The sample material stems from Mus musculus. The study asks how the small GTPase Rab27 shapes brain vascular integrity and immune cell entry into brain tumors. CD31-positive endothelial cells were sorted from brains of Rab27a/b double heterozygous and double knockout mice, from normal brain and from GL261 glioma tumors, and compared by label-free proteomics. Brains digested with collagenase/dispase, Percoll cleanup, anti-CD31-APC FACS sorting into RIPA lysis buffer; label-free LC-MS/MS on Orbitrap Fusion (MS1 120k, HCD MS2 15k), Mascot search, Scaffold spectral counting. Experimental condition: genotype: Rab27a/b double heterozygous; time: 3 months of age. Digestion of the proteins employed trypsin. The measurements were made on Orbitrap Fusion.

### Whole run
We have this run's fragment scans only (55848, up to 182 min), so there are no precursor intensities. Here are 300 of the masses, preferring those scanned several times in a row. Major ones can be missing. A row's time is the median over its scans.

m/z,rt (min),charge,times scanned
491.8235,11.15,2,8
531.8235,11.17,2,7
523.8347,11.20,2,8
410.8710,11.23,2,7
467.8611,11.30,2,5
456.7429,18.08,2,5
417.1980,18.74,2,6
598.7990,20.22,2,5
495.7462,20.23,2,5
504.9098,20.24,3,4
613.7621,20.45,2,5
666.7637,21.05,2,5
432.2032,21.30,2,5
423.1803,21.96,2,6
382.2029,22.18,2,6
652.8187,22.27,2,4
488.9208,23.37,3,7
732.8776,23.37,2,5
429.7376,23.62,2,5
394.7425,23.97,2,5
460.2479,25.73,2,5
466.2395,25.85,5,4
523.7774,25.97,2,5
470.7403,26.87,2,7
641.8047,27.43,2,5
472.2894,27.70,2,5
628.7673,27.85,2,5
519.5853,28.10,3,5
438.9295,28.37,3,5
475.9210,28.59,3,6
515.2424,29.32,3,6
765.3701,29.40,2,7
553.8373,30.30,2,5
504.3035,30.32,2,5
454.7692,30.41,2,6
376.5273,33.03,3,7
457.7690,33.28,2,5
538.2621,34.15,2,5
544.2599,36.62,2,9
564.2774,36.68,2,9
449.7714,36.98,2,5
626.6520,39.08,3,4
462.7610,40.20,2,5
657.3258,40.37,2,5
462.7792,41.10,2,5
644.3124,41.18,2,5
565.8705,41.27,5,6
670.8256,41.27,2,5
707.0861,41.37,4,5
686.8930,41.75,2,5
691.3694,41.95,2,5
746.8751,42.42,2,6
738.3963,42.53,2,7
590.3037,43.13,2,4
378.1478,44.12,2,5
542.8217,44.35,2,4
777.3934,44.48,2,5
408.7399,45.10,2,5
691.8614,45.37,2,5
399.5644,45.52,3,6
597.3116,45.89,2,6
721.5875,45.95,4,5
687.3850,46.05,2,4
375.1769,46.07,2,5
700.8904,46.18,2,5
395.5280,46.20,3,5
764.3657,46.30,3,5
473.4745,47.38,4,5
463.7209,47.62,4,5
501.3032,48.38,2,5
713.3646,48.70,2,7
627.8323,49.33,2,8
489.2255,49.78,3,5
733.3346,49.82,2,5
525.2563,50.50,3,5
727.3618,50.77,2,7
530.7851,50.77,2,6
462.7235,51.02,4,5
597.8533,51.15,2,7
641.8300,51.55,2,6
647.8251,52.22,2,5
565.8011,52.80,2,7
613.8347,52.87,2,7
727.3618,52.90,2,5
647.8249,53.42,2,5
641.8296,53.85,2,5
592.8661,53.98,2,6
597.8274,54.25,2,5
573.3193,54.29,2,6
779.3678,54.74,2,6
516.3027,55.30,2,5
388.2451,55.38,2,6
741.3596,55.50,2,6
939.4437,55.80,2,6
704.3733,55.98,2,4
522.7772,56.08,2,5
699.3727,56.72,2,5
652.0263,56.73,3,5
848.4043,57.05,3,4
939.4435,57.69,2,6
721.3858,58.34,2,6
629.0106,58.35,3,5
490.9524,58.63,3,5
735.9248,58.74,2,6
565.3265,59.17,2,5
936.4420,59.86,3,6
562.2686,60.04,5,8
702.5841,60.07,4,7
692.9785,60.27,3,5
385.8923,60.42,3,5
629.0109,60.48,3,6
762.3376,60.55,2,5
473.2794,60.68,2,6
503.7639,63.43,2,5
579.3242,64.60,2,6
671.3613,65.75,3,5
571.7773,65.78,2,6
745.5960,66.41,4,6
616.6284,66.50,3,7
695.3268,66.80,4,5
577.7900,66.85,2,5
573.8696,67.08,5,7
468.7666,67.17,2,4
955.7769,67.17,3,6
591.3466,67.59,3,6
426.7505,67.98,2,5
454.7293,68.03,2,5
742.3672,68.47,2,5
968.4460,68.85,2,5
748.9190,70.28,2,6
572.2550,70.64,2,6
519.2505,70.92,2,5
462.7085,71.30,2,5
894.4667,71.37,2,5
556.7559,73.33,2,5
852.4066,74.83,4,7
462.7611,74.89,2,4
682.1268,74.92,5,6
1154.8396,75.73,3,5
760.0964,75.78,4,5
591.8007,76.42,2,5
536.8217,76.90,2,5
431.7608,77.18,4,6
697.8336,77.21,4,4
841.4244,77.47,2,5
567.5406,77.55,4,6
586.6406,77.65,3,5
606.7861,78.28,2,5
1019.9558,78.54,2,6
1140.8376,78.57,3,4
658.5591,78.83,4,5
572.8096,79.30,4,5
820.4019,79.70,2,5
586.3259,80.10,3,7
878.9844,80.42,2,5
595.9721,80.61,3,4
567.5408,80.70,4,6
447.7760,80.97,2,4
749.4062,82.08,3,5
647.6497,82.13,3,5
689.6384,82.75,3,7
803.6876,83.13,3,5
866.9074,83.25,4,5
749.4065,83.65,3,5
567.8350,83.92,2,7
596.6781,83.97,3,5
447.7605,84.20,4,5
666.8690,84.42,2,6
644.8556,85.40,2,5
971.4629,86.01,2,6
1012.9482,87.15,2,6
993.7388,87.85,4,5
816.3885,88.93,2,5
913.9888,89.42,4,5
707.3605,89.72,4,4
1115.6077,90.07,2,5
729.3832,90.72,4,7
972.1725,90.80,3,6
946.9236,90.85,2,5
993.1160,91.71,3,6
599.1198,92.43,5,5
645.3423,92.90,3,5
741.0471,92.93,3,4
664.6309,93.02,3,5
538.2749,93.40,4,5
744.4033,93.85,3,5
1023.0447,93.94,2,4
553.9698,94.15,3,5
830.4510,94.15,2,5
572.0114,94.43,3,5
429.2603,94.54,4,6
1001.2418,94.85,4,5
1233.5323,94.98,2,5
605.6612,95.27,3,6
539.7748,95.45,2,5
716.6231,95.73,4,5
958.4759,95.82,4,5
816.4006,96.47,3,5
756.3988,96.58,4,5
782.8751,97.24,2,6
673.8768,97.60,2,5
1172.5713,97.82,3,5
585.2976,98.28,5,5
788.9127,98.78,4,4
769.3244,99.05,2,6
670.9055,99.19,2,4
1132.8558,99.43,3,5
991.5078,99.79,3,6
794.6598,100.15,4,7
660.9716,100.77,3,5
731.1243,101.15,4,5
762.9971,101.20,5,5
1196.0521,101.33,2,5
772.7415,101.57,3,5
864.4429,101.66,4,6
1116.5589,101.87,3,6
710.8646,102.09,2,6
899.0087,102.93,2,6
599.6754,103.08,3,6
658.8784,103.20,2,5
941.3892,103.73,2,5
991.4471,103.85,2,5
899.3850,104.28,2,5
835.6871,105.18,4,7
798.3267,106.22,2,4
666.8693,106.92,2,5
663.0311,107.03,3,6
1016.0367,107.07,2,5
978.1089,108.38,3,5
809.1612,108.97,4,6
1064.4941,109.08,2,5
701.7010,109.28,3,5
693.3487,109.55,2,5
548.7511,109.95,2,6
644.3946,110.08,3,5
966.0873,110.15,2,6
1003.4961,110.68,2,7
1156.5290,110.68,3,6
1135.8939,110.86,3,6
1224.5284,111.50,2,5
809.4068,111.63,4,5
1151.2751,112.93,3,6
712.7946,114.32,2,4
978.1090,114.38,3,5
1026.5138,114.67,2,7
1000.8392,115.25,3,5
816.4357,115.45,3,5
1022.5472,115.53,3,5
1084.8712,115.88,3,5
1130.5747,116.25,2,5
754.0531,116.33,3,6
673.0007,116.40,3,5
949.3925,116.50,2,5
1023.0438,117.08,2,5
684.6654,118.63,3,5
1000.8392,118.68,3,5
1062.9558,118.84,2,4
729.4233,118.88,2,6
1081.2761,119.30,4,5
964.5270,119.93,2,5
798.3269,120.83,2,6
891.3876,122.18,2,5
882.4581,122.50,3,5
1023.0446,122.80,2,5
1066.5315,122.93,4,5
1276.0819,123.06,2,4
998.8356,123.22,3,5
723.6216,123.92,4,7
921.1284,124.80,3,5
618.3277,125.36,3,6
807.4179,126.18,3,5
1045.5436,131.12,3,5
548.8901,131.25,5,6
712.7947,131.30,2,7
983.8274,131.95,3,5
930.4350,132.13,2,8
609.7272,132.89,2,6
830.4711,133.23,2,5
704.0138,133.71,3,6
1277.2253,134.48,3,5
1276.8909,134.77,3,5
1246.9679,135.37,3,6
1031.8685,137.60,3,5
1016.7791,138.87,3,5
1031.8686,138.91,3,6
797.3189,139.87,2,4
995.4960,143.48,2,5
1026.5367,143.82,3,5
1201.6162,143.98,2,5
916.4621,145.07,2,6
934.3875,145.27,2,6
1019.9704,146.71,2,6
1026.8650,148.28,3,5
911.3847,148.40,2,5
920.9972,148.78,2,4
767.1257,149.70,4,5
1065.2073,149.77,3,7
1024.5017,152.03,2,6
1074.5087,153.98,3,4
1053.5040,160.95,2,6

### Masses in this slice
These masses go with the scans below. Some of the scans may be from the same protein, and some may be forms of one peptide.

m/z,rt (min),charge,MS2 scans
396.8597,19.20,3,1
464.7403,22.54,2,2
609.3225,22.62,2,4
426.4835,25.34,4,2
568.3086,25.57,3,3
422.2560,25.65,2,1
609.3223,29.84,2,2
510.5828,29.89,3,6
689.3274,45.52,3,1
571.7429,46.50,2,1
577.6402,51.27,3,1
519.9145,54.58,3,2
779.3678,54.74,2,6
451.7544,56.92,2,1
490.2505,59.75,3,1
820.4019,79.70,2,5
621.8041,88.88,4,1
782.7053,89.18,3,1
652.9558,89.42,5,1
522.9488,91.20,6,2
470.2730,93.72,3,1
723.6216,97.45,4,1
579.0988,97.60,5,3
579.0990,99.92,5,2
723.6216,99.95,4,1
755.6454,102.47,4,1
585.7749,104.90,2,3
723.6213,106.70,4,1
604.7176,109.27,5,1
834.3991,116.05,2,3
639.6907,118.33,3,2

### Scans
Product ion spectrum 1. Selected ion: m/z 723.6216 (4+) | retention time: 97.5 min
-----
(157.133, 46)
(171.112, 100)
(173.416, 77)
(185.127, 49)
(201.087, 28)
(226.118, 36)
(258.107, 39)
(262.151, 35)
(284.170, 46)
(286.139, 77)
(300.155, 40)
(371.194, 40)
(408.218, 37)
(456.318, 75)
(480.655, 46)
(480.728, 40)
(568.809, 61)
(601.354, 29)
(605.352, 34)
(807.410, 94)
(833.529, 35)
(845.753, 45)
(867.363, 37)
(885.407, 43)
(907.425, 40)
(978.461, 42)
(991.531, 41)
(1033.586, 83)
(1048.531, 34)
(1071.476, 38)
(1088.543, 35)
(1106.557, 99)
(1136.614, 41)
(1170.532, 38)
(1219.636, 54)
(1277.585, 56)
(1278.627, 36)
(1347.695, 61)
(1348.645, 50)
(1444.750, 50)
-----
Matched peaks:
171.112,b2
226.118,internal PGA
258.107,internal ADA
284.170,y2
286.139,b3
300.155,internal DAL
371.194,internal ADAL
605.352,y5
807.410,y7
991.531,y9
1088.543,y10-H2O
1106.557,y10
1219.636,y11
1347.695,y13
1444.750,y14
Match: VADALANAAGHLDDLPGALS(fo)ALSDLHAHK
Reliability: tentative
Source protein: a variant or close relative of Hemoglobin subunit alpha (Hba, P01942), if the peptide is right

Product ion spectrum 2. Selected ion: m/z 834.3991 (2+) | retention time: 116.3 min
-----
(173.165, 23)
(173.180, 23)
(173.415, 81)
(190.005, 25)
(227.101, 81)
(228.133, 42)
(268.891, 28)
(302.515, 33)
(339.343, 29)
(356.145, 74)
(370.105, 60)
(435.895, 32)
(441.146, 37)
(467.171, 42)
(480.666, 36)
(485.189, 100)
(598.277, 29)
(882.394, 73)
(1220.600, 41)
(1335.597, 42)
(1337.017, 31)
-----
Matched peaks:
227.101,b2
228.133,y2-H2O
356.145,b3
467.171,b4-H2O
485.189,b4
598.277,b5
882.394,b7
1220.600,b11
1335.597,b12
Match: (fo)-TPEELFHPLGADSQV
Reliability: good
Source protein: Solute carrier family 2, facilitated glucose transporter member 1 (Slc2a1, P17809)

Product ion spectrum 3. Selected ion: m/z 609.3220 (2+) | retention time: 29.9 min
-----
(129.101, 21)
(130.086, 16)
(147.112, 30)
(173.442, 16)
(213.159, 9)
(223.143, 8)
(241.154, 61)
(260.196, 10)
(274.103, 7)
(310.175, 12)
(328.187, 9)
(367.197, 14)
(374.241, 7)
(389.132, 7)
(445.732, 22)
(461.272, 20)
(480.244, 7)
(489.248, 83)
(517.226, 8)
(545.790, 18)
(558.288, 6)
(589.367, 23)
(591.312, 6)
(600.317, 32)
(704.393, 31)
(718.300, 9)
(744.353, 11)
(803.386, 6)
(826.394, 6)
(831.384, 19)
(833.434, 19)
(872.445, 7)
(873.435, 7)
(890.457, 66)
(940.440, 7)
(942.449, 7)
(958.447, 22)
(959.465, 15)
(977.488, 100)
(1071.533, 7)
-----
Matched peaks:
129.101,y1-H2O
130.086,y1-NH3
147.112,y1
213.159,a2
223.143,b2-H2O
241.154,b2
260.196,y2
274.103,internal SGE
310.175,b3-H2O
328.187,b3
367.197,b4-H2O
374.241,y3
389.132,internal SGED
445.732,y8²⁺
461.272,y4
480.244,y9-H2O²⁺
489.248,y9²⁺
545.790,y10²⁺
589.367,y5
600.317,p-H2O²⁺
704.393,y6
826.394,b8-H2O
833.434,y7
872.445,y8-H2O
873.435,y8-NH3
890.457,y8
940.440,b9-H2O
958.447,b9
977.488,y9
1071.533,b10
Match: (fo)-VLSGEDKSNIK
Reliability: good
Source protein: Hemoglobin subunit alpha (Hba, P01942) (or a close relative)

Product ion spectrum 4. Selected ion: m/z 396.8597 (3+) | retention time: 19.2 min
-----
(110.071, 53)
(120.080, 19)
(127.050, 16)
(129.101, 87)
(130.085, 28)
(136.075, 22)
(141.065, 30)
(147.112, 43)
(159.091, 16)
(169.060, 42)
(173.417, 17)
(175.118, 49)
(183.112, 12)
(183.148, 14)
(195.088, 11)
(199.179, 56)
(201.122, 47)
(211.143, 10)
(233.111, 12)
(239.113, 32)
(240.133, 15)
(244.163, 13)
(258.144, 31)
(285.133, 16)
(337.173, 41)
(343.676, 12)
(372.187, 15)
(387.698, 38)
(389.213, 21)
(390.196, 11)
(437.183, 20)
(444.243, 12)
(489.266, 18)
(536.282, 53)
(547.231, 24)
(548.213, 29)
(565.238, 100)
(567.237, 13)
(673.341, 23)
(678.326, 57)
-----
Matched peaks:
110.071,immonium H
120.080,immonium F
129.101,y1-H2O
130.085,y1-NH3
147.112,y1
169.060,b2-H2O
258.144,y2-NH3
337.173,y5²⁺
372.187,y3-NH3
387.698,y6²⁺
389.213,y3
444.243,y7²⁺
536.282,y4
673.341,y5
Match: EGDLTHFNQK
Reliability: firm
Source protein: Xanthine dehydrogenase/oxidase (Xdh, Q00519)

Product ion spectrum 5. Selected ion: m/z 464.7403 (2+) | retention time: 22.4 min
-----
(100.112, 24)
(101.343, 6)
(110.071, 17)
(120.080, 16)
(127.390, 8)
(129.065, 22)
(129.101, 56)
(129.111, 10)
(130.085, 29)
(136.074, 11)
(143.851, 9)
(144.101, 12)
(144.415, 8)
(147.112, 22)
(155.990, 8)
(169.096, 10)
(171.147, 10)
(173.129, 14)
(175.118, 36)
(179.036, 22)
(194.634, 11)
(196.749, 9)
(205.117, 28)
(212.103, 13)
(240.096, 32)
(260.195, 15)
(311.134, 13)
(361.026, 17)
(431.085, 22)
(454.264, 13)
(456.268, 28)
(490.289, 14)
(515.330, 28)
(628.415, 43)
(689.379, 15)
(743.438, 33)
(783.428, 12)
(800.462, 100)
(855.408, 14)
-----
Matched peaks:
129.101,y1-H2O
130.085,y1-NH3
147.112,y1
212.103,a2
240.096,b2
260.195,y2
311.134,b3
490.289,y4
689.379,y6
Match: (pyro)-QQAQETLK
Reliability: firm
Source protein: Alkaline phosphatase, tissue-nonspecific isozyme (Alpl, P09242)

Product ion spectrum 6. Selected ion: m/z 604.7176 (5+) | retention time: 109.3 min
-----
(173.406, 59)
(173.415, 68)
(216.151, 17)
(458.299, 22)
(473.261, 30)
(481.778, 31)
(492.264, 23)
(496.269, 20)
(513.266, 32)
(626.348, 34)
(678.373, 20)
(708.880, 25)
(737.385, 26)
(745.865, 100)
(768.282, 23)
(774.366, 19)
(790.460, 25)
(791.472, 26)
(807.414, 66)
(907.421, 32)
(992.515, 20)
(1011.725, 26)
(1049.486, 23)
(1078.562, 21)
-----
Matched peaks:
492.264,y4
496.269,y9²⁺
513.266,b5
626.348,b6
708.880,y14²⁺
745.865,b15²⁺
807.414,y7
992.515,b11-H2O
1078.562,y10
Match: (fo)-KVADALANAAGHLDDLPGALSALSDLHAHK
Reliability: speculative
Source protein: a variant or close relative of Hemoglobin subunit alpha (Hba, P01942), if the peptide is right

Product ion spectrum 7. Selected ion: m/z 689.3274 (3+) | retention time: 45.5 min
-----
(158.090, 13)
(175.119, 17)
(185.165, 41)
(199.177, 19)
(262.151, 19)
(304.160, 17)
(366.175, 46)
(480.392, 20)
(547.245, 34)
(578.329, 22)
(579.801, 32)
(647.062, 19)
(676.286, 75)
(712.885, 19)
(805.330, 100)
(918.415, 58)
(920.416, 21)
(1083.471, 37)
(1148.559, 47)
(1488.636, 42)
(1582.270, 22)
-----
Matched peaks:
158.090,y1-NH3
175.119,y1
185.165,a2
304.160,y2
366.175,internal DIH
547.245,y4
578.329,b5
676.286,y5
805.330,y6
918.415,y7
1148.559,b10
1488.636,y12
Match: LVDIHPEDTQLEENEER
Reliability: good
Source protein: Beta-parvin (Parvb, Q9ES46)

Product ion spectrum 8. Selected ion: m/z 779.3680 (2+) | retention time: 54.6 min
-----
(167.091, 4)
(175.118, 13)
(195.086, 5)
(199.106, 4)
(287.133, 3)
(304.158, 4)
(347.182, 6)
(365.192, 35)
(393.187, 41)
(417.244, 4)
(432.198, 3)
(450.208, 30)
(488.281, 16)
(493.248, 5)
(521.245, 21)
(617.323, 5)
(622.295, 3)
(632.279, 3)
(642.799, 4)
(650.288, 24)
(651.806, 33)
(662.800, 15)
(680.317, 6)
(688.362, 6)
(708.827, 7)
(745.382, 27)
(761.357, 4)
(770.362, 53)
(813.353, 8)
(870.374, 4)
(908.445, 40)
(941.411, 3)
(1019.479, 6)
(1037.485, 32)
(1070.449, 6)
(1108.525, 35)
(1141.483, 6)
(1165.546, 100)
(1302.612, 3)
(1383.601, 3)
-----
Matched peaks:
167.091,internal GH-CO
175.118,y1
195.086,internal GH
199.106,b2
287.133,y2-NH3
304.158,y2
365.192,a4
393.187,b4
417.244,y3
432.198,b5-H2O
450.208,b5
488.281,y4
493.248,a6
521.245,b6
617.323,y5
622.295,a7
632.279,b7-H2O
642.799,y12-H2O²⁺
650.288,b7
651.806,y12²⁺
680.317,y13²⁺
688.362,y6
708.827,y14²⁺
745.382,y7
770.362,p-H2O²⁺
813.353,b8
870.374,b9
908.445,y8
941.411,b10
1019.479,y9-H2O
1037.485,y9
1070.449,b11
1108.525,y10
1141.483,b12
1165.546,y11
1302.612,y12
Match: (fo)-IGGHGAEYGAEALER
Reliability: good
Source protein: Hemoglobin subunit alpha (Hba, P01942) (or a close relative)

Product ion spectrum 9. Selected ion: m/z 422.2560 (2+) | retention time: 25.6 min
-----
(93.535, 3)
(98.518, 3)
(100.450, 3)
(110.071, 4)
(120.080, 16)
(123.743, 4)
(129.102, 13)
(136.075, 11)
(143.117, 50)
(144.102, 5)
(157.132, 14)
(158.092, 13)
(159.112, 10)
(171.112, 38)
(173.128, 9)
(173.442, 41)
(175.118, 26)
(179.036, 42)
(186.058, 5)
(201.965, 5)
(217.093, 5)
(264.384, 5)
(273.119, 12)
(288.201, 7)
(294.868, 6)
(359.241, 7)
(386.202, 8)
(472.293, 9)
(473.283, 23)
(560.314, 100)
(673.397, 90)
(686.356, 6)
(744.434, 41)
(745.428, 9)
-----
Matched peaks:
143.117,a2
158.092,y1-NH3
171.112,b2
175.118,y1
273.119,internal SNA
288.201,y2
359.241,y3
386.202,internal AISN
473.283,y4
560.314,y5
673.397,y6
744.434,y7
Match: VAISNAIR
Reliability: firm
Source protein: Component of Sp100-rs (Csprs, Q99388) (or a close relative)

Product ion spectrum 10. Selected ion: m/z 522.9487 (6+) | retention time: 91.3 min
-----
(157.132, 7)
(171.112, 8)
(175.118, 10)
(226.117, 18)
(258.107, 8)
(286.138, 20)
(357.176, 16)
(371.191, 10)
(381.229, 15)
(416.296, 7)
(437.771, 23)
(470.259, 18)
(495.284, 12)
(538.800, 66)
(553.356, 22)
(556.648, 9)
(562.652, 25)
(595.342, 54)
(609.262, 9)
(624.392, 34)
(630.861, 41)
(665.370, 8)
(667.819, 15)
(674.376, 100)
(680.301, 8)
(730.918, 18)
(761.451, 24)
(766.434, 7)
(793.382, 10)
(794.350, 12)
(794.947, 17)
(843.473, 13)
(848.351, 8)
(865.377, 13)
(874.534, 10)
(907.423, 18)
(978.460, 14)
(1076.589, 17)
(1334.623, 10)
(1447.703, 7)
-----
Matched peaks:
171.112,b2
175.118,y1
226.117,internal PGA
258.107,internal ADA
286.138,b3
357.176,b4
371.191,internal ADAL
381.229,y6²⁺
416.296,y3
437.771,y7²⁺
470.259,b5
495.284,y8²⁺
538.800,y9²⁺
553.356,y4
562.652,y16³⁺
595.342,y10²⁺
624.392,y5
630.861,y11²⁺
665.370,y12-H2O²⁺
667.819,b14²⁺
674.376,y12²⁺
730.918,y13²⁺
761.451,y6
766.434,y14²⁺
794.947,y15²⁺
843.473,y16²⁺
874.534,y7
1076.589,y9
1334.623,b14
1447.703,b15
Match: VADALANAAGHLDDLPGALSALSDLHAHKLR
Reliability: firm
Source protein: a variant or close relative of Hemoglobin subunit alpha (Hba, P01942)

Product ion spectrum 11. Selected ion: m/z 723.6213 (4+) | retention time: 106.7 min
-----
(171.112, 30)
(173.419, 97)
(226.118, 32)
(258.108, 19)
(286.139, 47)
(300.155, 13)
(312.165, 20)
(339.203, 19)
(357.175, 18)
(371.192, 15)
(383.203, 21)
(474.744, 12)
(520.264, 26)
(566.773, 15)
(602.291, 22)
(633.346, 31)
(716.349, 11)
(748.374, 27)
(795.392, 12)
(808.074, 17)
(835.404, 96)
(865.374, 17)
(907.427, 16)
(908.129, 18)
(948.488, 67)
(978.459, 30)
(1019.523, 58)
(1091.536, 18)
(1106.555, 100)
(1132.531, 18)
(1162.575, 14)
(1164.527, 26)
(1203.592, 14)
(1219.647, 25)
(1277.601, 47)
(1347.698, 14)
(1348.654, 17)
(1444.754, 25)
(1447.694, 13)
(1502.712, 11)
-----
Matched peaks: no ion series assigned
Match: unknown

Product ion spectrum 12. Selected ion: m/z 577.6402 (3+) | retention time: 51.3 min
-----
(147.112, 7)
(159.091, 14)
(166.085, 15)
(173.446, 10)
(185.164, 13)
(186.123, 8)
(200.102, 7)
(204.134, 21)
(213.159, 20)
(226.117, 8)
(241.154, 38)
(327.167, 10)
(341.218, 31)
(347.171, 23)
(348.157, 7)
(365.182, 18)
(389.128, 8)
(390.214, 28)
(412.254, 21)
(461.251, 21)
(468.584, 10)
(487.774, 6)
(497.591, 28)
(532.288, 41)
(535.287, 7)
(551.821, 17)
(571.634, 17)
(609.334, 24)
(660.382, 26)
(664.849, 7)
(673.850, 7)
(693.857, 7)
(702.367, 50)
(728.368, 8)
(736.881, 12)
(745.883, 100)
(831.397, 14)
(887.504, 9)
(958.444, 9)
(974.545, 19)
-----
Against scan 3, this peptide measures about 513.27 Da heavier. The peaks in common include that scan's b2, b9 and y1. Shifted by that mass, divided by the ion's charge: scan 3's y3 to 887.504 (y8 here), y4 to 974.545 (y9 here), y8²⁺ to 702.367 (y13²⁺ here), y9²⁺ to 745.883 (y14²⁺ here).
Matched peaks:
147.112,y1
159.091,immonium W
186.123,y2-H2O
204.134,y2
213.159,a2
241.154,b2
389.128,internal SGED
390.214,y3
461.251,y4
468.584,y13³⁺
487.774,y9²⁺
497.591,y14³⁺
532.288,y5
535.287,y15³⁺
551.821,y10²⁺
571.634,p-H2O³⁺
609.334,y11²⁺
660.382,y6
664.849,y12-H2O²⁺
673.850,y12²⁺
693.857,y13-NH3²⁺
702.367,y13²⁺
736.881,y14-H2O²⁺
745.883,y14²⁺
887.504,y8
958.444,b9
974.545,y9
Match: (fo)-VLSGEDKSNIKAAWGK
Reliability: fair
Source protein: Hemoglobin subunit alpha (Hba, P01942) (or a close relative), if the peptide is right

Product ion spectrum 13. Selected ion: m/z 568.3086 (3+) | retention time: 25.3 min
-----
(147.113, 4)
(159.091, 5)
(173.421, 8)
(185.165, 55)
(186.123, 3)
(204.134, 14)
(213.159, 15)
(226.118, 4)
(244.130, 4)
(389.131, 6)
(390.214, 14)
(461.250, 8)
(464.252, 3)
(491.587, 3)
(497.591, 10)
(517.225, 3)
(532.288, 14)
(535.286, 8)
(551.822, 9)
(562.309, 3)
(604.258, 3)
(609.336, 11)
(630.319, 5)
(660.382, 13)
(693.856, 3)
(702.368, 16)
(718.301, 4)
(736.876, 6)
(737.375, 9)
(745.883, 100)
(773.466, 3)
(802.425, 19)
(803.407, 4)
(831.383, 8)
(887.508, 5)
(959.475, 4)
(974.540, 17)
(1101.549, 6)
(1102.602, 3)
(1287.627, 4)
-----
Matched peaks:
147.113,y1
159.091,immonium W
185.165,a2
186.123,y2-H2O
204.134,y2
213.159,b2
244.130,internal DK
389.131,internal SGED
390.214,y3
461.250,y4
497.591,y14³⁺
532.288,y5
535.286,y15³⁺
551.822,y10²⁺
562.309,p-H2O³⁺
609.336,y11²⁺
660.382,y6
693.856,y13-NH3²⁺
702.368,y13²⁺
736.876,y14-H2O²⁺
737.375,y14-NH3²⁺
745.883,y14²⁺
773.466,y7
802.425,y15²⁺
887.508,y8
974.540,y9
Match: VLSGEDKSNIKAAWGK
Reliability: firm
Source protein: Hemoglobin subunit alpha (Hba, P01942) (or a close relative)

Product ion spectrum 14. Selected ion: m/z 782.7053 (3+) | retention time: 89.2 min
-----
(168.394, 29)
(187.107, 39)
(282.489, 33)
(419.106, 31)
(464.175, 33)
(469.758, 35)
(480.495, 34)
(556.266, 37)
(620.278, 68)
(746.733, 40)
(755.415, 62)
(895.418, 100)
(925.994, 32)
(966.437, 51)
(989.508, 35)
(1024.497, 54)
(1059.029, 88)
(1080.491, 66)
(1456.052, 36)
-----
Matched peaks:
556.266,internal PTVEE
620.278,y5
895.418,y7
966.437,y8
1024.497,b9
1080.491,y9
Match: NKPEPTVEEIENAFQGNLC[+58.0055]R
Reliability: good
Source protein: Xanthine dehydrogenase/oxidase (Xdh, Q00519)

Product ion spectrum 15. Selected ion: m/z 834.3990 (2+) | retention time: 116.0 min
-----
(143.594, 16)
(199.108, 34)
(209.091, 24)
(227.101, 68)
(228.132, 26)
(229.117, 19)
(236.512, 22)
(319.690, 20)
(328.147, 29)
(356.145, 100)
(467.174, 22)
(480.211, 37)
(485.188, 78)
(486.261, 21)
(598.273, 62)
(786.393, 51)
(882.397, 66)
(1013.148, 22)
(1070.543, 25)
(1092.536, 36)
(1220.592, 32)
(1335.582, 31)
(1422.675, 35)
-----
The same precursor as scan 2 and at about the same time. The peaks in common include scan 2's b2, b3, b4, b5, b7 and b11.
Matched peaks:
199.108,a2
209.091,b2-H2O
227.101,b2
228.132,y2-H2O
229.117,y2-NH3
328.147,a3
356.145,b3
467.174,b4-H2O
485.188,b4
598.273,b5
786.393,y8
882.397,b7
1092.536,b9
1220.592,b11
Match: (fo)-TPEELFHPLGADSQV
Reliability: good
Source protein: Solute carrier family 2, facilitated glucose transporter member 1 (Slc2a1, P17809)

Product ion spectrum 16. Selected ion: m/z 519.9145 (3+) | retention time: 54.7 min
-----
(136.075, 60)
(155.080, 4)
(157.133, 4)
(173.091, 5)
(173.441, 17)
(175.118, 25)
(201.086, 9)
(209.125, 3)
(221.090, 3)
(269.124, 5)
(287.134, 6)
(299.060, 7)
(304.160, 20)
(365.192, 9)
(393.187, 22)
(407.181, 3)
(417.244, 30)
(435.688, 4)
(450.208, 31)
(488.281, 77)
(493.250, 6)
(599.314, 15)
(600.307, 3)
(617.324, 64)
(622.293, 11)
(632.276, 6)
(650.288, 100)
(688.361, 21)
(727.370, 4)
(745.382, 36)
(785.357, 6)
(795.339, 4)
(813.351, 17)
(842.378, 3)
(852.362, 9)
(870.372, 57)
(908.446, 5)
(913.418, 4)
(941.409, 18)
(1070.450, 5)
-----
Same neutral mass as scan 8, in a different charge state and at about the same time. Recurring here: scan 8's y1, y2, y3, y4, y5, y6, y7 and y8.
Matched peaks:
136.075,immonium Y
173.091,internal AE-CO
175.118,y1
201.086,internal AE
209.125,y3²⁺
221.090,internal YG
287.134,y2-NH3
304.160,y2
365.192,a4
393.187,b4
407.181,b8²⁺
417.244,y3
435.688,b9²⁺
450.208,b5
488.281,y4
599.314,y5-H2O
617.324,y5
622.293,a7
632.276,b7-H2O
650.288,b7
688.361,y6
727.370,y7-H2O
745.382,y7
785.357,a8
795.339,b8-H2O
813.351,b8
842.378,a9
852.362,b9-H2O
870.372,b9
908.446,y8
913.418,a10
941.409,b10
1070.450,b11
Match: (fo)-IGGHGAEYGAEALER
Reliability: good
Source protein: Hemoglobin subunit alpha (Hba, P01942) (or a close relative)

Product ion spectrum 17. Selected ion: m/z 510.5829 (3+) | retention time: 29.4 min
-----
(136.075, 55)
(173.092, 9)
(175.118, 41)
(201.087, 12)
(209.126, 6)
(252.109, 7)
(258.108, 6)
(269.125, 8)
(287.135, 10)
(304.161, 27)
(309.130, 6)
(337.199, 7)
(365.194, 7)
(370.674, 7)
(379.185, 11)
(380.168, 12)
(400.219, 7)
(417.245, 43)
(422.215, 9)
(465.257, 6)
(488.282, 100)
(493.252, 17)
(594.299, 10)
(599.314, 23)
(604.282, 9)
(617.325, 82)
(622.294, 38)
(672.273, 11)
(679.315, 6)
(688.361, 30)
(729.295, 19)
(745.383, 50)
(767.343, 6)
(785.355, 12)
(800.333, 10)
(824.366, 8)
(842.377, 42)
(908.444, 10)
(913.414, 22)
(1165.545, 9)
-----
Relative to scan 8, this peptide measures about 27.99 Da lighter. Recurring here: that scan's y2, y3, y4, y5, y6, y7, y8 and y11. Shifted by that mass: that scan's b4 to 365.194, b5 to 422.215, b6 to 493.252, b7 to 622.294, b8 to 785.355.
Matched peaks:
136.075,immonium Y
173.092,internal AE-CO
175.118,y1
201.087,internal AE
209.126,y3²⁺
252.109,internal GGH
258.108,internal GAE
287.135,y2-NH3
304.161,y2
309.130,internal GGHG
337.199,a4
365.194,b4
400.219,y3-NH3
417.245,y3
422.215,b5
465.257,a6
488.282,y4
493.252,b6
594.299,a7
599.314,y5-H2O
604.282,b7-H2O
617.325,y5
622.294,b7
688.361,y6
745.383,y7
767.343,b8-H2O
785.355,b8
824.366,b9-H2O
842.377,b9
908.444,y8
913.414,b10
1165.545,y11
Match: IGGHGAEYGAEALER
Reliability: firm
Source protein: Hemoglobin subunit alpha (Hba, P01942) (or a close relative)

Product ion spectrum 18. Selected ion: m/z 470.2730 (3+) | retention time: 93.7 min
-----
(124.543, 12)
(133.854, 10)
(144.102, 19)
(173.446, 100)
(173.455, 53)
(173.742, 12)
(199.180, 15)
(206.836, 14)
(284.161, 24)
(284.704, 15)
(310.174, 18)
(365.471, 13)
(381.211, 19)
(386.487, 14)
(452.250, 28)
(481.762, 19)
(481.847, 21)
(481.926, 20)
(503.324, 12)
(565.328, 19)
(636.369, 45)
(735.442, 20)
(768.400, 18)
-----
Matched peaks:
284.161,b3-H2O
310.174,y2
381.211,y3
452.250,y4
565.328,y5
636.369,y6
735.442,y7
Match: STLISTAVALAAYK
Reliability: good
Source protein: Xanthine dehydrogenase/oxidase (Xdh, Q00519)

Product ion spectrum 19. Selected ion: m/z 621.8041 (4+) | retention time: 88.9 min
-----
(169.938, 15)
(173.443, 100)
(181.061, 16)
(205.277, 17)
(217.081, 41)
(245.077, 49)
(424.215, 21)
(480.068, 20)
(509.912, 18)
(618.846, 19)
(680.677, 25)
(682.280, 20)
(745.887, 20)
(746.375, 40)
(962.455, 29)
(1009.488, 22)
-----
Matched peaks:
217.081,a2
245.077,b2
424.215,y7²⁺
680.677,y19³⁺
746.375,y6
962.455,y8
Match: DEVTC[+58.0055]VGHIIGAVVADTPEHAHR
Reliability: tentative
Source protein: Xanthine dehydrogenase/oxidase (Xdh, Q00519), if the peptide is right

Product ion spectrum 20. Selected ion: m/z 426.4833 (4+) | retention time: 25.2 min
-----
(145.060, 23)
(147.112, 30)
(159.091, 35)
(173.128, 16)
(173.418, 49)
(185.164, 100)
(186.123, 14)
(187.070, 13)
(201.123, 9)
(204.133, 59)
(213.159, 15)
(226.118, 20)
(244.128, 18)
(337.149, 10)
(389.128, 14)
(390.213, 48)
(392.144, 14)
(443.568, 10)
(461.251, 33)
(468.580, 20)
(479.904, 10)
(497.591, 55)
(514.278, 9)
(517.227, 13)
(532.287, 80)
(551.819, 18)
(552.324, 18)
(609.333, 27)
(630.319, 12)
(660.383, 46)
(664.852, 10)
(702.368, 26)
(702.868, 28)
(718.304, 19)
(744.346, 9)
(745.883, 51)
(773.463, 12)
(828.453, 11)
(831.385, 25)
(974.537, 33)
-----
The same neutral mass as scan 13, in a different charge state and at about the same time. Recurring here: that scan's y6, y7, y9, y10²⁺, y11²⁺, y13²⁺, y14²⁺ and y14³⁺.
Matched peaks:
145.060,internal SG
147.112,y1
159.091,immonium W
173.128,internal LS-CO
185.164,a2
186.123,y2-H2O
187.070,internal GE
201.123,internal LS
204.133,y2
213.159,b2
244.128,internal DK
389.128,internal SGED
390.213,y3
461.251,y4
468.580,y13³⁺
497.591,y14³⁺
532.287,y5
551.819,y10²⁺
552.324,y10²⁺ 13C
609.333,y11²⁺
660.383,y6
664.852,y12-H2O²⁺
702.368,y13²⁺
702.868,y13²⁺ 13C
745.883,y14²⁺
773.463,y7
974.537,y9
Match: VLSGEDKSNIKAAWGK
Reliability: firm
Source protein: Hemoglobin subunit alpha (Hba, P01942) (or a close relative)

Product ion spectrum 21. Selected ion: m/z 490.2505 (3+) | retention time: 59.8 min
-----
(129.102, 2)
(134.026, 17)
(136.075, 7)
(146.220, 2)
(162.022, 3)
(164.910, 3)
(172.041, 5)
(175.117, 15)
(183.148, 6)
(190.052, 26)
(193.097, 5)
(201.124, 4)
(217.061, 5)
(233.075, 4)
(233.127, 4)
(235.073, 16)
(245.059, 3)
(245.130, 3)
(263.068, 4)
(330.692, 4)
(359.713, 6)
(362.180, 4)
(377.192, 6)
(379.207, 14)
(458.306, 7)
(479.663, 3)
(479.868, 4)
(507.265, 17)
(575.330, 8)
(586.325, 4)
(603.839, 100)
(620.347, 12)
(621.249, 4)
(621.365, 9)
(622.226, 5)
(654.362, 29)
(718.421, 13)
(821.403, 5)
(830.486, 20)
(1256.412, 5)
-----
Matched peaks:
134.026,a1
136.075,immonium Y
175.117,y1
235.073,a2
245.059,b2-H2O
263.068,b2
362.180,y3-NH3
377.192,internal GYR
379.207,y3
507.265,y4
575.330,y9²⁺
603.839,y10²⁺
620.347,y5
622.226,b5-NH3
654.362,y11²⁺
830.486,y7
Match: C[+58.0055]TGYRPILQGFR
Reliability: good
Source protein: Xanthine dehydrogenase/oxidase (Xdh, Q00519)

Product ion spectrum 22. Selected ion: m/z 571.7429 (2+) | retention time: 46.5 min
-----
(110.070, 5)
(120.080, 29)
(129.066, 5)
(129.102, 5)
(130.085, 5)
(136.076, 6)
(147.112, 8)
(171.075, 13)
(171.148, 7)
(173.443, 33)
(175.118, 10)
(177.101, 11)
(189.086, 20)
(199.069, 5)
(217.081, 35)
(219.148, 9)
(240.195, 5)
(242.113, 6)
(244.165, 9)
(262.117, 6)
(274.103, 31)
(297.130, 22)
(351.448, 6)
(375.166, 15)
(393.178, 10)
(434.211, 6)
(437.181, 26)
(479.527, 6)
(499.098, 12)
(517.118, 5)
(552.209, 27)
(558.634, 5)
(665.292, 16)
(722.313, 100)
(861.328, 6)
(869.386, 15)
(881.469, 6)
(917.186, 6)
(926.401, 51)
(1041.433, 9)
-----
Matched peaks:
120.080,immonium F
175.118,y1
189.086,a2
199.069,b2-H2O
217.081,b2
262.117,internal GFG
274.103,b3
437.181,y3
552.209,y4
665.292,y5
722.313,y6
869.386,y7
926.401,y8
1041.433,y9
Match: TDGFGIDTC[+58.0055]R
Reliability: good
Source protein: Calpain small subunit 1 (Capns1, O88456)

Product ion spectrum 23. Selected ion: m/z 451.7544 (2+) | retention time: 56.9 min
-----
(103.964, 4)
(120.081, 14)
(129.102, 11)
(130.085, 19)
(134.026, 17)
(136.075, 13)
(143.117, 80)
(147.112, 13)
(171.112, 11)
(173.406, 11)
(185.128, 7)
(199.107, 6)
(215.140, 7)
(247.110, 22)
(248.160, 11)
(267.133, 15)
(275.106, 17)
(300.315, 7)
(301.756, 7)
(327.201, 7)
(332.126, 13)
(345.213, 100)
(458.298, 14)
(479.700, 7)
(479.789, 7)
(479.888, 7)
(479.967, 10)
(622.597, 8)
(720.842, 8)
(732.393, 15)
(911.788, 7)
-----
Matched peaks:
129.102,y1-H2O
130.085,y1-NH3
143.117,a2
147.112,y1
171.112,b2
199.107,internal PT
247.110,internal LC[+58.0055]-CO
248.160,y2
275.106,internal LC[+58.0055]
327.201,y3-H2O
332.126,b3
345.213,y3
458.298,y4
732.393,y6
Match: GLC[+58.0055]IIPTK
Reliability: good
Source protein: Xanthine dehydrogenase/oxidase (Xdh, Q00519)

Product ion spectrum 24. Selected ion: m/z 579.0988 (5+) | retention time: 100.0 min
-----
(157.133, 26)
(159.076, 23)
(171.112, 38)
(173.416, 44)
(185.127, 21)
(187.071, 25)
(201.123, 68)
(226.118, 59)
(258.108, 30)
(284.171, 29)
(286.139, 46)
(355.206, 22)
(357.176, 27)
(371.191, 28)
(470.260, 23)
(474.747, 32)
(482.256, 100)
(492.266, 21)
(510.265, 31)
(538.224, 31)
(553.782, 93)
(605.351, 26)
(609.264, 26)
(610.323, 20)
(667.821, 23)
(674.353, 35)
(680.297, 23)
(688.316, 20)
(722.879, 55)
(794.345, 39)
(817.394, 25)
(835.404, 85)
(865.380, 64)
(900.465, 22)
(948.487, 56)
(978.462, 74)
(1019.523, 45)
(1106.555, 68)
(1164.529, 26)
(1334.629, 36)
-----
Compared with scan 10, the neutral mass is about 241.19 Da lighter. Recurring here: that scan's b2, b3, b4, b5, b14 and b14²⁺. Moved by the same mass, divided by the ion's charge: that scan's y9 to 835.404 (y7 here), y10²⁺ to 474.747 (y8²⁺ here), y11²⁺ to 510.265 (y9²⁺ here), y12²⁺ to 553.782 (y10²⁺ here), y13²⁺ to 610.323 (y11²⁺ here).
Matched peaks:
157.133,internal AL-CO
159.076,internal SA
171.112,b2
185.127,internal AL
187.071,internal AD
201.123,internal LS
226.118,internal PGA
258.108,internal ADA
284.171,y2
286.139,b3
355.206,y3
357.176,b4
371.191,internal ADAL
470.260,b5
474.747,y8²⁺
482.256,y14³⁺
492.266,y4
510.265,y9²⁺
553.782,y10²⁺
605.351,y5
610.323,y11²⁺
667.821,b14²⁺
674.353,y13²⁺
722.879,y14²⁺
817.394,y7-H2O
835.404,y7
948.487,y8
1019.523,y9
1106.555,y10
1334.629,b14
Match: VADALANAAGHLDDLPGALSALS(fo)DLHAHK
Reliability: good
Source protein: a variant or close relative of Hemoglobin subunit alpha (Hba, P01942)

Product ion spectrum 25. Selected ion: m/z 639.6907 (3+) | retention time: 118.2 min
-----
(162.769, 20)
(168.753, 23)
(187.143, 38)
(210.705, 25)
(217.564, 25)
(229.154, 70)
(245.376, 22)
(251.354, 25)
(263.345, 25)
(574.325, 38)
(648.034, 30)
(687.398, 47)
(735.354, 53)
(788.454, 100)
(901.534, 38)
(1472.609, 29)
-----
Matched peaks:
187.143,a2
574.325,y5
687.398,y6
735.354,b6
788.454,y7
901.534,y8
Match: ITYEDLPAIITIQDAIK
Reliability: good
Source protein: Xanthine dehydrogenase/oxidase (Xdh, Q00519)

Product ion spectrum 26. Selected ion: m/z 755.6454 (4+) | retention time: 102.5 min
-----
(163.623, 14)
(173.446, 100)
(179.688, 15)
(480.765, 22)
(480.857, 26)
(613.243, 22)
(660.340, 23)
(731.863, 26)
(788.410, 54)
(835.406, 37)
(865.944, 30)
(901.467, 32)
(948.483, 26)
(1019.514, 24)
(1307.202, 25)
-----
Matched peaks:
731.863,b15²⁺
788.410,b16²⁺
835.406,y7
948.483,y8
1019.514,y9
Match: KVADALANAAGHLDDLPGALSALS(fo)DLHAHK
Reliability: speculative
Source protein: a variant or close relative of Hemoglobin subunit alpha (Hba, P01942), if the peptide is right

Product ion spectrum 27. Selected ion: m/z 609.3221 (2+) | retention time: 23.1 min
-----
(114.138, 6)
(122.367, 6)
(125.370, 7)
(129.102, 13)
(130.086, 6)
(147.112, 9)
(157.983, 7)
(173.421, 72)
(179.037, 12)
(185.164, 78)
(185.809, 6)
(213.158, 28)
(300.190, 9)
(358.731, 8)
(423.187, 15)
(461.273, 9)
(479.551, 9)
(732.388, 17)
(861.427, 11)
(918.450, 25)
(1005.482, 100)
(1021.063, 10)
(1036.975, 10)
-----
Matched peaks:
129.102,y1-H2O
130.086,y1-NH3
147.112,y1
185.164,a2
213.158,b2
300.190,b3
461.273,y4
732.388,y6
861.427,y7
918.450,y8
1005.482,y9
Match: VLSGEDK(fo)SNIK
Reliability: tentative
Lower-ranked matches: VLSGEDKS(fo)NIK - speculative
The fragments leave the site open.
Source protein: Hemoglobin subunit alpha (Hba, P01942) (or a close relative)

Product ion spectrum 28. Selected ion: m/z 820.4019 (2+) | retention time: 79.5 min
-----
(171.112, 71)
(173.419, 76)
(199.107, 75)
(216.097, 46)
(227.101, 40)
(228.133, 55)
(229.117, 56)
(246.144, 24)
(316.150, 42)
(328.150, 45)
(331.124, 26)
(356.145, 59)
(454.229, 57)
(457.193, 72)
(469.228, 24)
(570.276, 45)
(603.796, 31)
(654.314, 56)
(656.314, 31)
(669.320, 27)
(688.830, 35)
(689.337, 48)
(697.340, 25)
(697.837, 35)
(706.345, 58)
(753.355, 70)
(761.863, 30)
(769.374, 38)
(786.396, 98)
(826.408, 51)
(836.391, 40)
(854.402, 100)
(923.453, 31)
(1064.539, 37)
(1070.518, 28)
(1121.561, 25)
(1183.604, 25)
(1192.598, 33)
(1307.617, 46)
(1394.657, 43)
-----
Relative to scan 15, this peptide measures about 27.99 Da lighter. Recurring here: that scan's y8. Shifted by that mass: that scan's b2 to 199.107, b3 to 328.150, b4 to 457.193, b5 to 570.276, b7 to 854.402.
Matched peaks:
171.112,a2
199.107,b2
216.097,internal SQ
227.101,internal PE
228.133,y2-H2O
229.117,y2-NH3
246.144,y2
316.150,y3-NH3
328.150,b3
331.124,internal DSQ
356.145,internal PEE
454.229,internal PLGAD
457.193,b4
469.228,internal PEEL
570.276,b5
654.314,b12²⁺
688.830,b13-H2O²⁺
689.337,y7
697.837,b13²⁺
753.355,b14-NH3²⁺
761.863,b14²⁺
769.374,y8-NH3
786.396,y8
826.408,a7
836.391,b7-H2O
854.402,b7
923.453,y9
1064.539,b9
1070.518,y10
1121.561,b10
1183.604,y11
1192.598,b11
1307.617,b12
1394.657,b13
Match: TPEELFHPLGADSQV
Reliability: firm
Source protein: Solute carrier family 2, facilitated glucose transporter member 1 (Slc2a1, P17809)

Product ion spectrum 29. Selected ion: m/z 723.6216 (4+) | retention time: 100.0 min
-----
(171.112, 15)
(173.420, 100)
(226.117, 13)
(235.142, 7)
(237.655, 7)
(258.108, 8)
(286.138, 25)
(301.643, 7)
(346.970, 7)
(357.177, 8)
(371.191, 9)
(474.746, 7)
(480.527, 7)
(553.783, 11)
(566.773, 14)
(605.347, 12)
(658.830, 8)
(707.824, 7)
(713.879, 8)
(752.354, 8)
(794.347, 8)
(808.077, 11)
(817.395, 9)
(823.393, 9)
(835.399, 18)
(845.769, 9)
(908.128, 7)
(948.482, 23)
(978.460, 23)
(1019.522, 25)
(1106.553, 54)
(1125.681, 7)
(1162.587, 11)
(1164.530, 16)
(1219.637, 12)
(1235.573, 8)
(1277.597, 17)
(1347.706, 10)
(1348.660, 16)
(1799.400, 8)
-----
Matched peaks:
171.112,b2
226.117,internal PGA
258.108,internal ADA
286.138,b3
357.177,b4
371.191,internal ADAL
474.746,y8²⁺
553.783,y10²⁺
605.347,y5
713.879,y14-H2O²⁺
808.077,y24³⁺
817.395,y7-H2O
835.399,y7
845.769,y25³⁺
948.482,y8
1019.522,y9
1106.553,y10
1219.637,y11
1347.706,y13
Match: VADALANAAGHLDDLPGALSALS(fo)DLHAHK
Reliability: tentative
Source protein: a variant or close relative of Hemoglobin subunit alpha (Hba, P01942), if the peptide is right

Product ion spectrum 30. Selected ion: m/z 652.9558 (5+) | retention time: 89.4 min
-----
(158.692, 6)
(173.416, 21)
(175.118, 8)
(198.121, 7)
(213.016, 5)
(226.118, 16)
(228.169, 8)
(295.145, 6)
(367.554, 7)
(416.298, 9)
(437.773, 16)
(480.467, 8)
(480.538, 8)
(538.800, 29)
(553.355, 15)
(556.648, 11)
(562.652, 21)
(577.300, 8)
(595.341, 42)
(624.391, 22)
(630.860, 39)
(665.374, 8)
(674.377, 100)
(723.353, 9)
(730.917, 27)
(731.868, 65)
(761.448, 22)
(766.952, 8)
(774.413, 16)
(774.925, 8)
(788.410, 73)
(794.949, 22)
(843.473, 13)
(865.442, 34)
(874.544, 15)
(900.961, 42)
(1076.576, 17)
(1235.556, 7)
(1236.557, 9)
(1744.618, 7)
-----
Relative to scan 10, this peptide measures about 128.09 Da heavier. Shared peaks include that scan's y9²⁺, y10²⁺, y11²⁺, y12²⁺, y13²⁺, y15²⁺, y16²⁺ and y16³⁺. Shifted by that mass, divided by the ion's charge: scan 10's b14²⁺ to 731.868 (b15²⁺ here).
Matched peaks:
175.118,y1
226.118,internal PGA
228.169,b2
416.298,y3
437.773,y7²⁺
538.800,y9²⁺
553.355,y4
562.652,y16³⁺
577.300,b18³⁺
595.341,y10²⁺
624.391,y5
630.860,y11²⁺
665.374,y12-H2O²⁺
674.377,y12²⁺
723.353,b15-NH3²⁺
730.917,y13²⁺
731.868,b15²⁺
761.448,y6
788.410,b16²⁺
794.949,y15²⁺
843.473,y16²⁺
865.442,b18²⁺
900.961,b19²⁺
Match: KVADALANAAGHLDDLPGALSALSDLHAHKLR
Reliability: firm
Source protein: a variant or close relative of Hemoglobin subunit alpha (Hba, P01942)

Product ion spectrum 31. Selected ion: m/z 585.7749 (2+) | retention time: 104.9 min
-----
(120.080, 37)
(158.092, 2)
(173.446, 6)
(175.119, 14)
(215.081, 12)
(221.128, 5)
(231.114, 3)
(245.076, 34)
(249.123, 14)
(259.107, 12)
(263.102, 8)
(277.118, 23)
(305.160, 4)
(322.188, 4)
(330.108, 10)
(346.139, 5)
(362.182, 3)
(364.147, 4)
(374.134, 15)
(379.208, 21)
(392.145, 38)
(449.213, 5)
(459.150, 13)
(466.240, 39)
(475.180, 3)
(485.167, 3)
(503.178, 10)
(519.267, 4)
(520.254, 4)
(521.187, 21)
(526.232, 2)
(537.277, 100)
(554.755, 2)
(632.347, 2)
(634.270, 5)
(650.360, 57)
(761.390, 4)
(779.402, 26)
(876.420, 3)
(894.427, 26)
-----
Matched peaks:
120.080,immonium F
158.092,y1-NH3
175.119,y1
245.076,internal DE
249.123,a2
259.107,b2-H2O
263.102,internal FD
277.118,b2
305.160,y2-NH3
322.188,y2
362.182,y3-NH3
364.147,a3
374.134,b3-H2O
379.208,y3
392.145,b3
449.213,y4-NH3
466.240,y4
503.178,b4-H2O
519.267,y5-H2O
520.254,y5-NH3
521.187,b4
537.277,y5
632.347,y6-H2O
634.270,b5
650.360,y6
761.390,y7-H2O
779.402,y7
876.420,y8-H2O
894.427,y8
Match: (fo)-TFDEIASGFR
Reliability: good
Source protein: Solute carrier family 2, facilitated glucose transporter member 1 (Slc2a1, P17809)

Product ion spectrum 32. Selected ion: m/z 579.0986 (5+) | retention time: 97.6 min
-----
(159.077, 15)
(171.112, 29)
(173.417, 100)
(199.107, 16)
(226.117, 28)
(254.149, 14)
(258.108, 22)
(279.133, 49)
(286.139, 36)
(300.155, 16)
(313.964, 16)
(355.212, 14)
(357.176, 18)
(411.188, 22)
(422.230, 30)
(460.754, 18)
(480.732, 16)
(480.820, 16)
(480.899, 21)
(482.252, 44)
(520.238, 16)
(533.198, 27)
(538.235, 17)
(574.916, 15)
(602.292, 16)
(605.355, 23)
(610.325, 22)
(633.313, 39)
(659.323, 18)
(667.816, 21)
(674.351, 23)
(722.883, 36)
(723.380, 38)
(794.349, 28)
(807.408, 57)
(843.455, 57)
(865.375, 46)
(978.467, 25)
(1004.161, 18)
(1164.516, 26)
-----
Matched peaks:
171.112,b2
226.117,internal PGA
258.108,internal ADA
286.139,b3
300.155,internal DAL
355.212,y3
357.176,b4
460.754,y8²⁺
482.252,y14³⁺
605.355,y5
610.325,y11²⁺
667.816,b14²⁺
674.351,y13²⁺
722.883,y14²⁺
723.380,y14²⁺ 13C
807.408,y7
Match: VADALANAAGHLDDLPGALS(fo)ALSDLHAHK
Reliability: speculative
Source protein: a variant or close relative of Hemoglobin subunit alpha (Hba, P01942), if the peptide is right

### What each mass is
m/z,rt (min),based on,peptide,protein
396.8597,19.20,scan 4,EGDLTHFNQK,Xdh
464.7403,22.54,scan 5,(pyro)-QQAQETLK,Alpl
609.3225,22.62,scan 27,VLSGEDK(fo)SNIK (site uncertain),Hba (or a close relative)
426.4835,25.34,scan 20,VLSGEDKSNIKAAWGK,Hba (or a close relative)
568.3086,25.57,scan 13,VLSGEDKSNIKAAWGK,Hba (or a close relative)
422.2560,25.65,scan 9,VAISNAIR,Csprs (or a close relative)
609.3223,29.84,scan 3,(fo)-VLSGEDKSNIK,Hba (or a close relative)
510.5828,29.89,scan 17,IGGHGAEYGAEALER,Hba (or a close relative)
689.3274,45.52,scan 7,LVDIHPEDTQLEENEER,Parvb
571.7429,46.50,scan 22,TDGFGIDTC[+58.0055]R,Capns1
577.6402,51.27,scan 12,(fo)-VLSGEDKSNIKAAWGK (uncertain),"Hba (or a close relative), if the peptide is right"
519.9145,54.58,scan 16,(fo)-IGGHGAEYGAEALER,Hba (or a close relative)
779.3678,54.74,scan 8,(fo)-IGGHGAEYGAEALER,Hba (or a close relative)
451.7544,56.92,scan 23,GLC[+58.0055]IIPTK,Xdh
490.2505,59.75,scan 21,C[+58.0055]TGYRPILQGFR,Xdh
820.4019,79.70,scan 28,TPEELFHPLGADSQV,Slc2a1
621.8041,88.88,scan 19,DEVTC[+58.0055]VGHIIGAVVADTPEHAHR (uncertain),"Xdh, if the peptide is right"
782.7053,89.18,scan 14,NKPEPTVEEIENAFQGNLC[+58.0055]R,Xdh
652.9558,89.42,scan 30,KVADALANAAGHLDDLPGALSALSDLHAHKLR,a variant or close relative of Hba
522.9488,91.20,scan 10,VADALANAAGHLDDLPGALSALSDLHAHKLR,a variant or close relative of Hba
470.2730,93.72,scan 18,STLISTAVALAAYK,Xdh
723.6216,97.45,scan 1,VADALANAAGHLDDLPGALS(fo)ALSDLHAHK (only a guess),"a variant or close relative of Hba, if the peptide is right"
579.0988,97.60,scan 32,VADALANAAGHLDDLPGALS(fo)ALSDLHAHK (only a guess),"a variant or close relative of Hba, if the peptide is right"
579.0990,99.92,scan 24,VADALANAAGHLDDLPGALSALS(fo)DLHAHK,a variant or close relative of Hba
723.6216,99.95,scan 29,VADALANAAGHLDDLPGALSALS(fo)DLHAHK (only a guess),"a variant or close relative of Hba, if the peptide is right"
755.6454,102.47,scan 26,KVADALANAAGHLDDLPGALSALS(fo)DLHAHK (only a guess),"a variant or close relative of Hba, if the peptide is right"
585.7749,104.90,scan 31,(fo)-TFDEIASGFR,Slc2a1
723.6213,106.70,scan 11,unknown,-
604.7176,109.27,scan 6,(fo)-KVADALANAAGHLDDLPGALSALSDLHAHK (only a guess),"a variant or close relative of Hba, if the peptide is right"
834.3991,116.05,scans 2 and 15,(fo)-TPEELFHPLGADSQV,Slc2a1
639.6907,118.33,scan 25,ITYEDLPAIITIQDAIK,Xdh

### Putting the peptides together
- Scans 2, 15, 28 and 31: 2 peptides of Solute carrier family 2, facilitated glucose transporter member 1 (Slc2a1, P17809). These scans cover residues 459-468 and 478-492 of its 492 residues.
- Scans 3, 8, 10, 13, 16, 17, 20, 24, 27 and 30: 6 peptides of Hemoglobin subunit alpha (Hba, P01942) or of its close relatives. Scans 1, 6, 12, 26, 29 and 32 may belong here too.
- Scans 4, 14, 18, 21, 23 and 25: 6 peptides of Xanthine dehydrogenase/oxidase (Xdh, Q00519). These scans cover residues 132-163, 690-706, 808-821, 952-961 and 1000-1007 of its 1335 residues. Scan 19 may belong here too.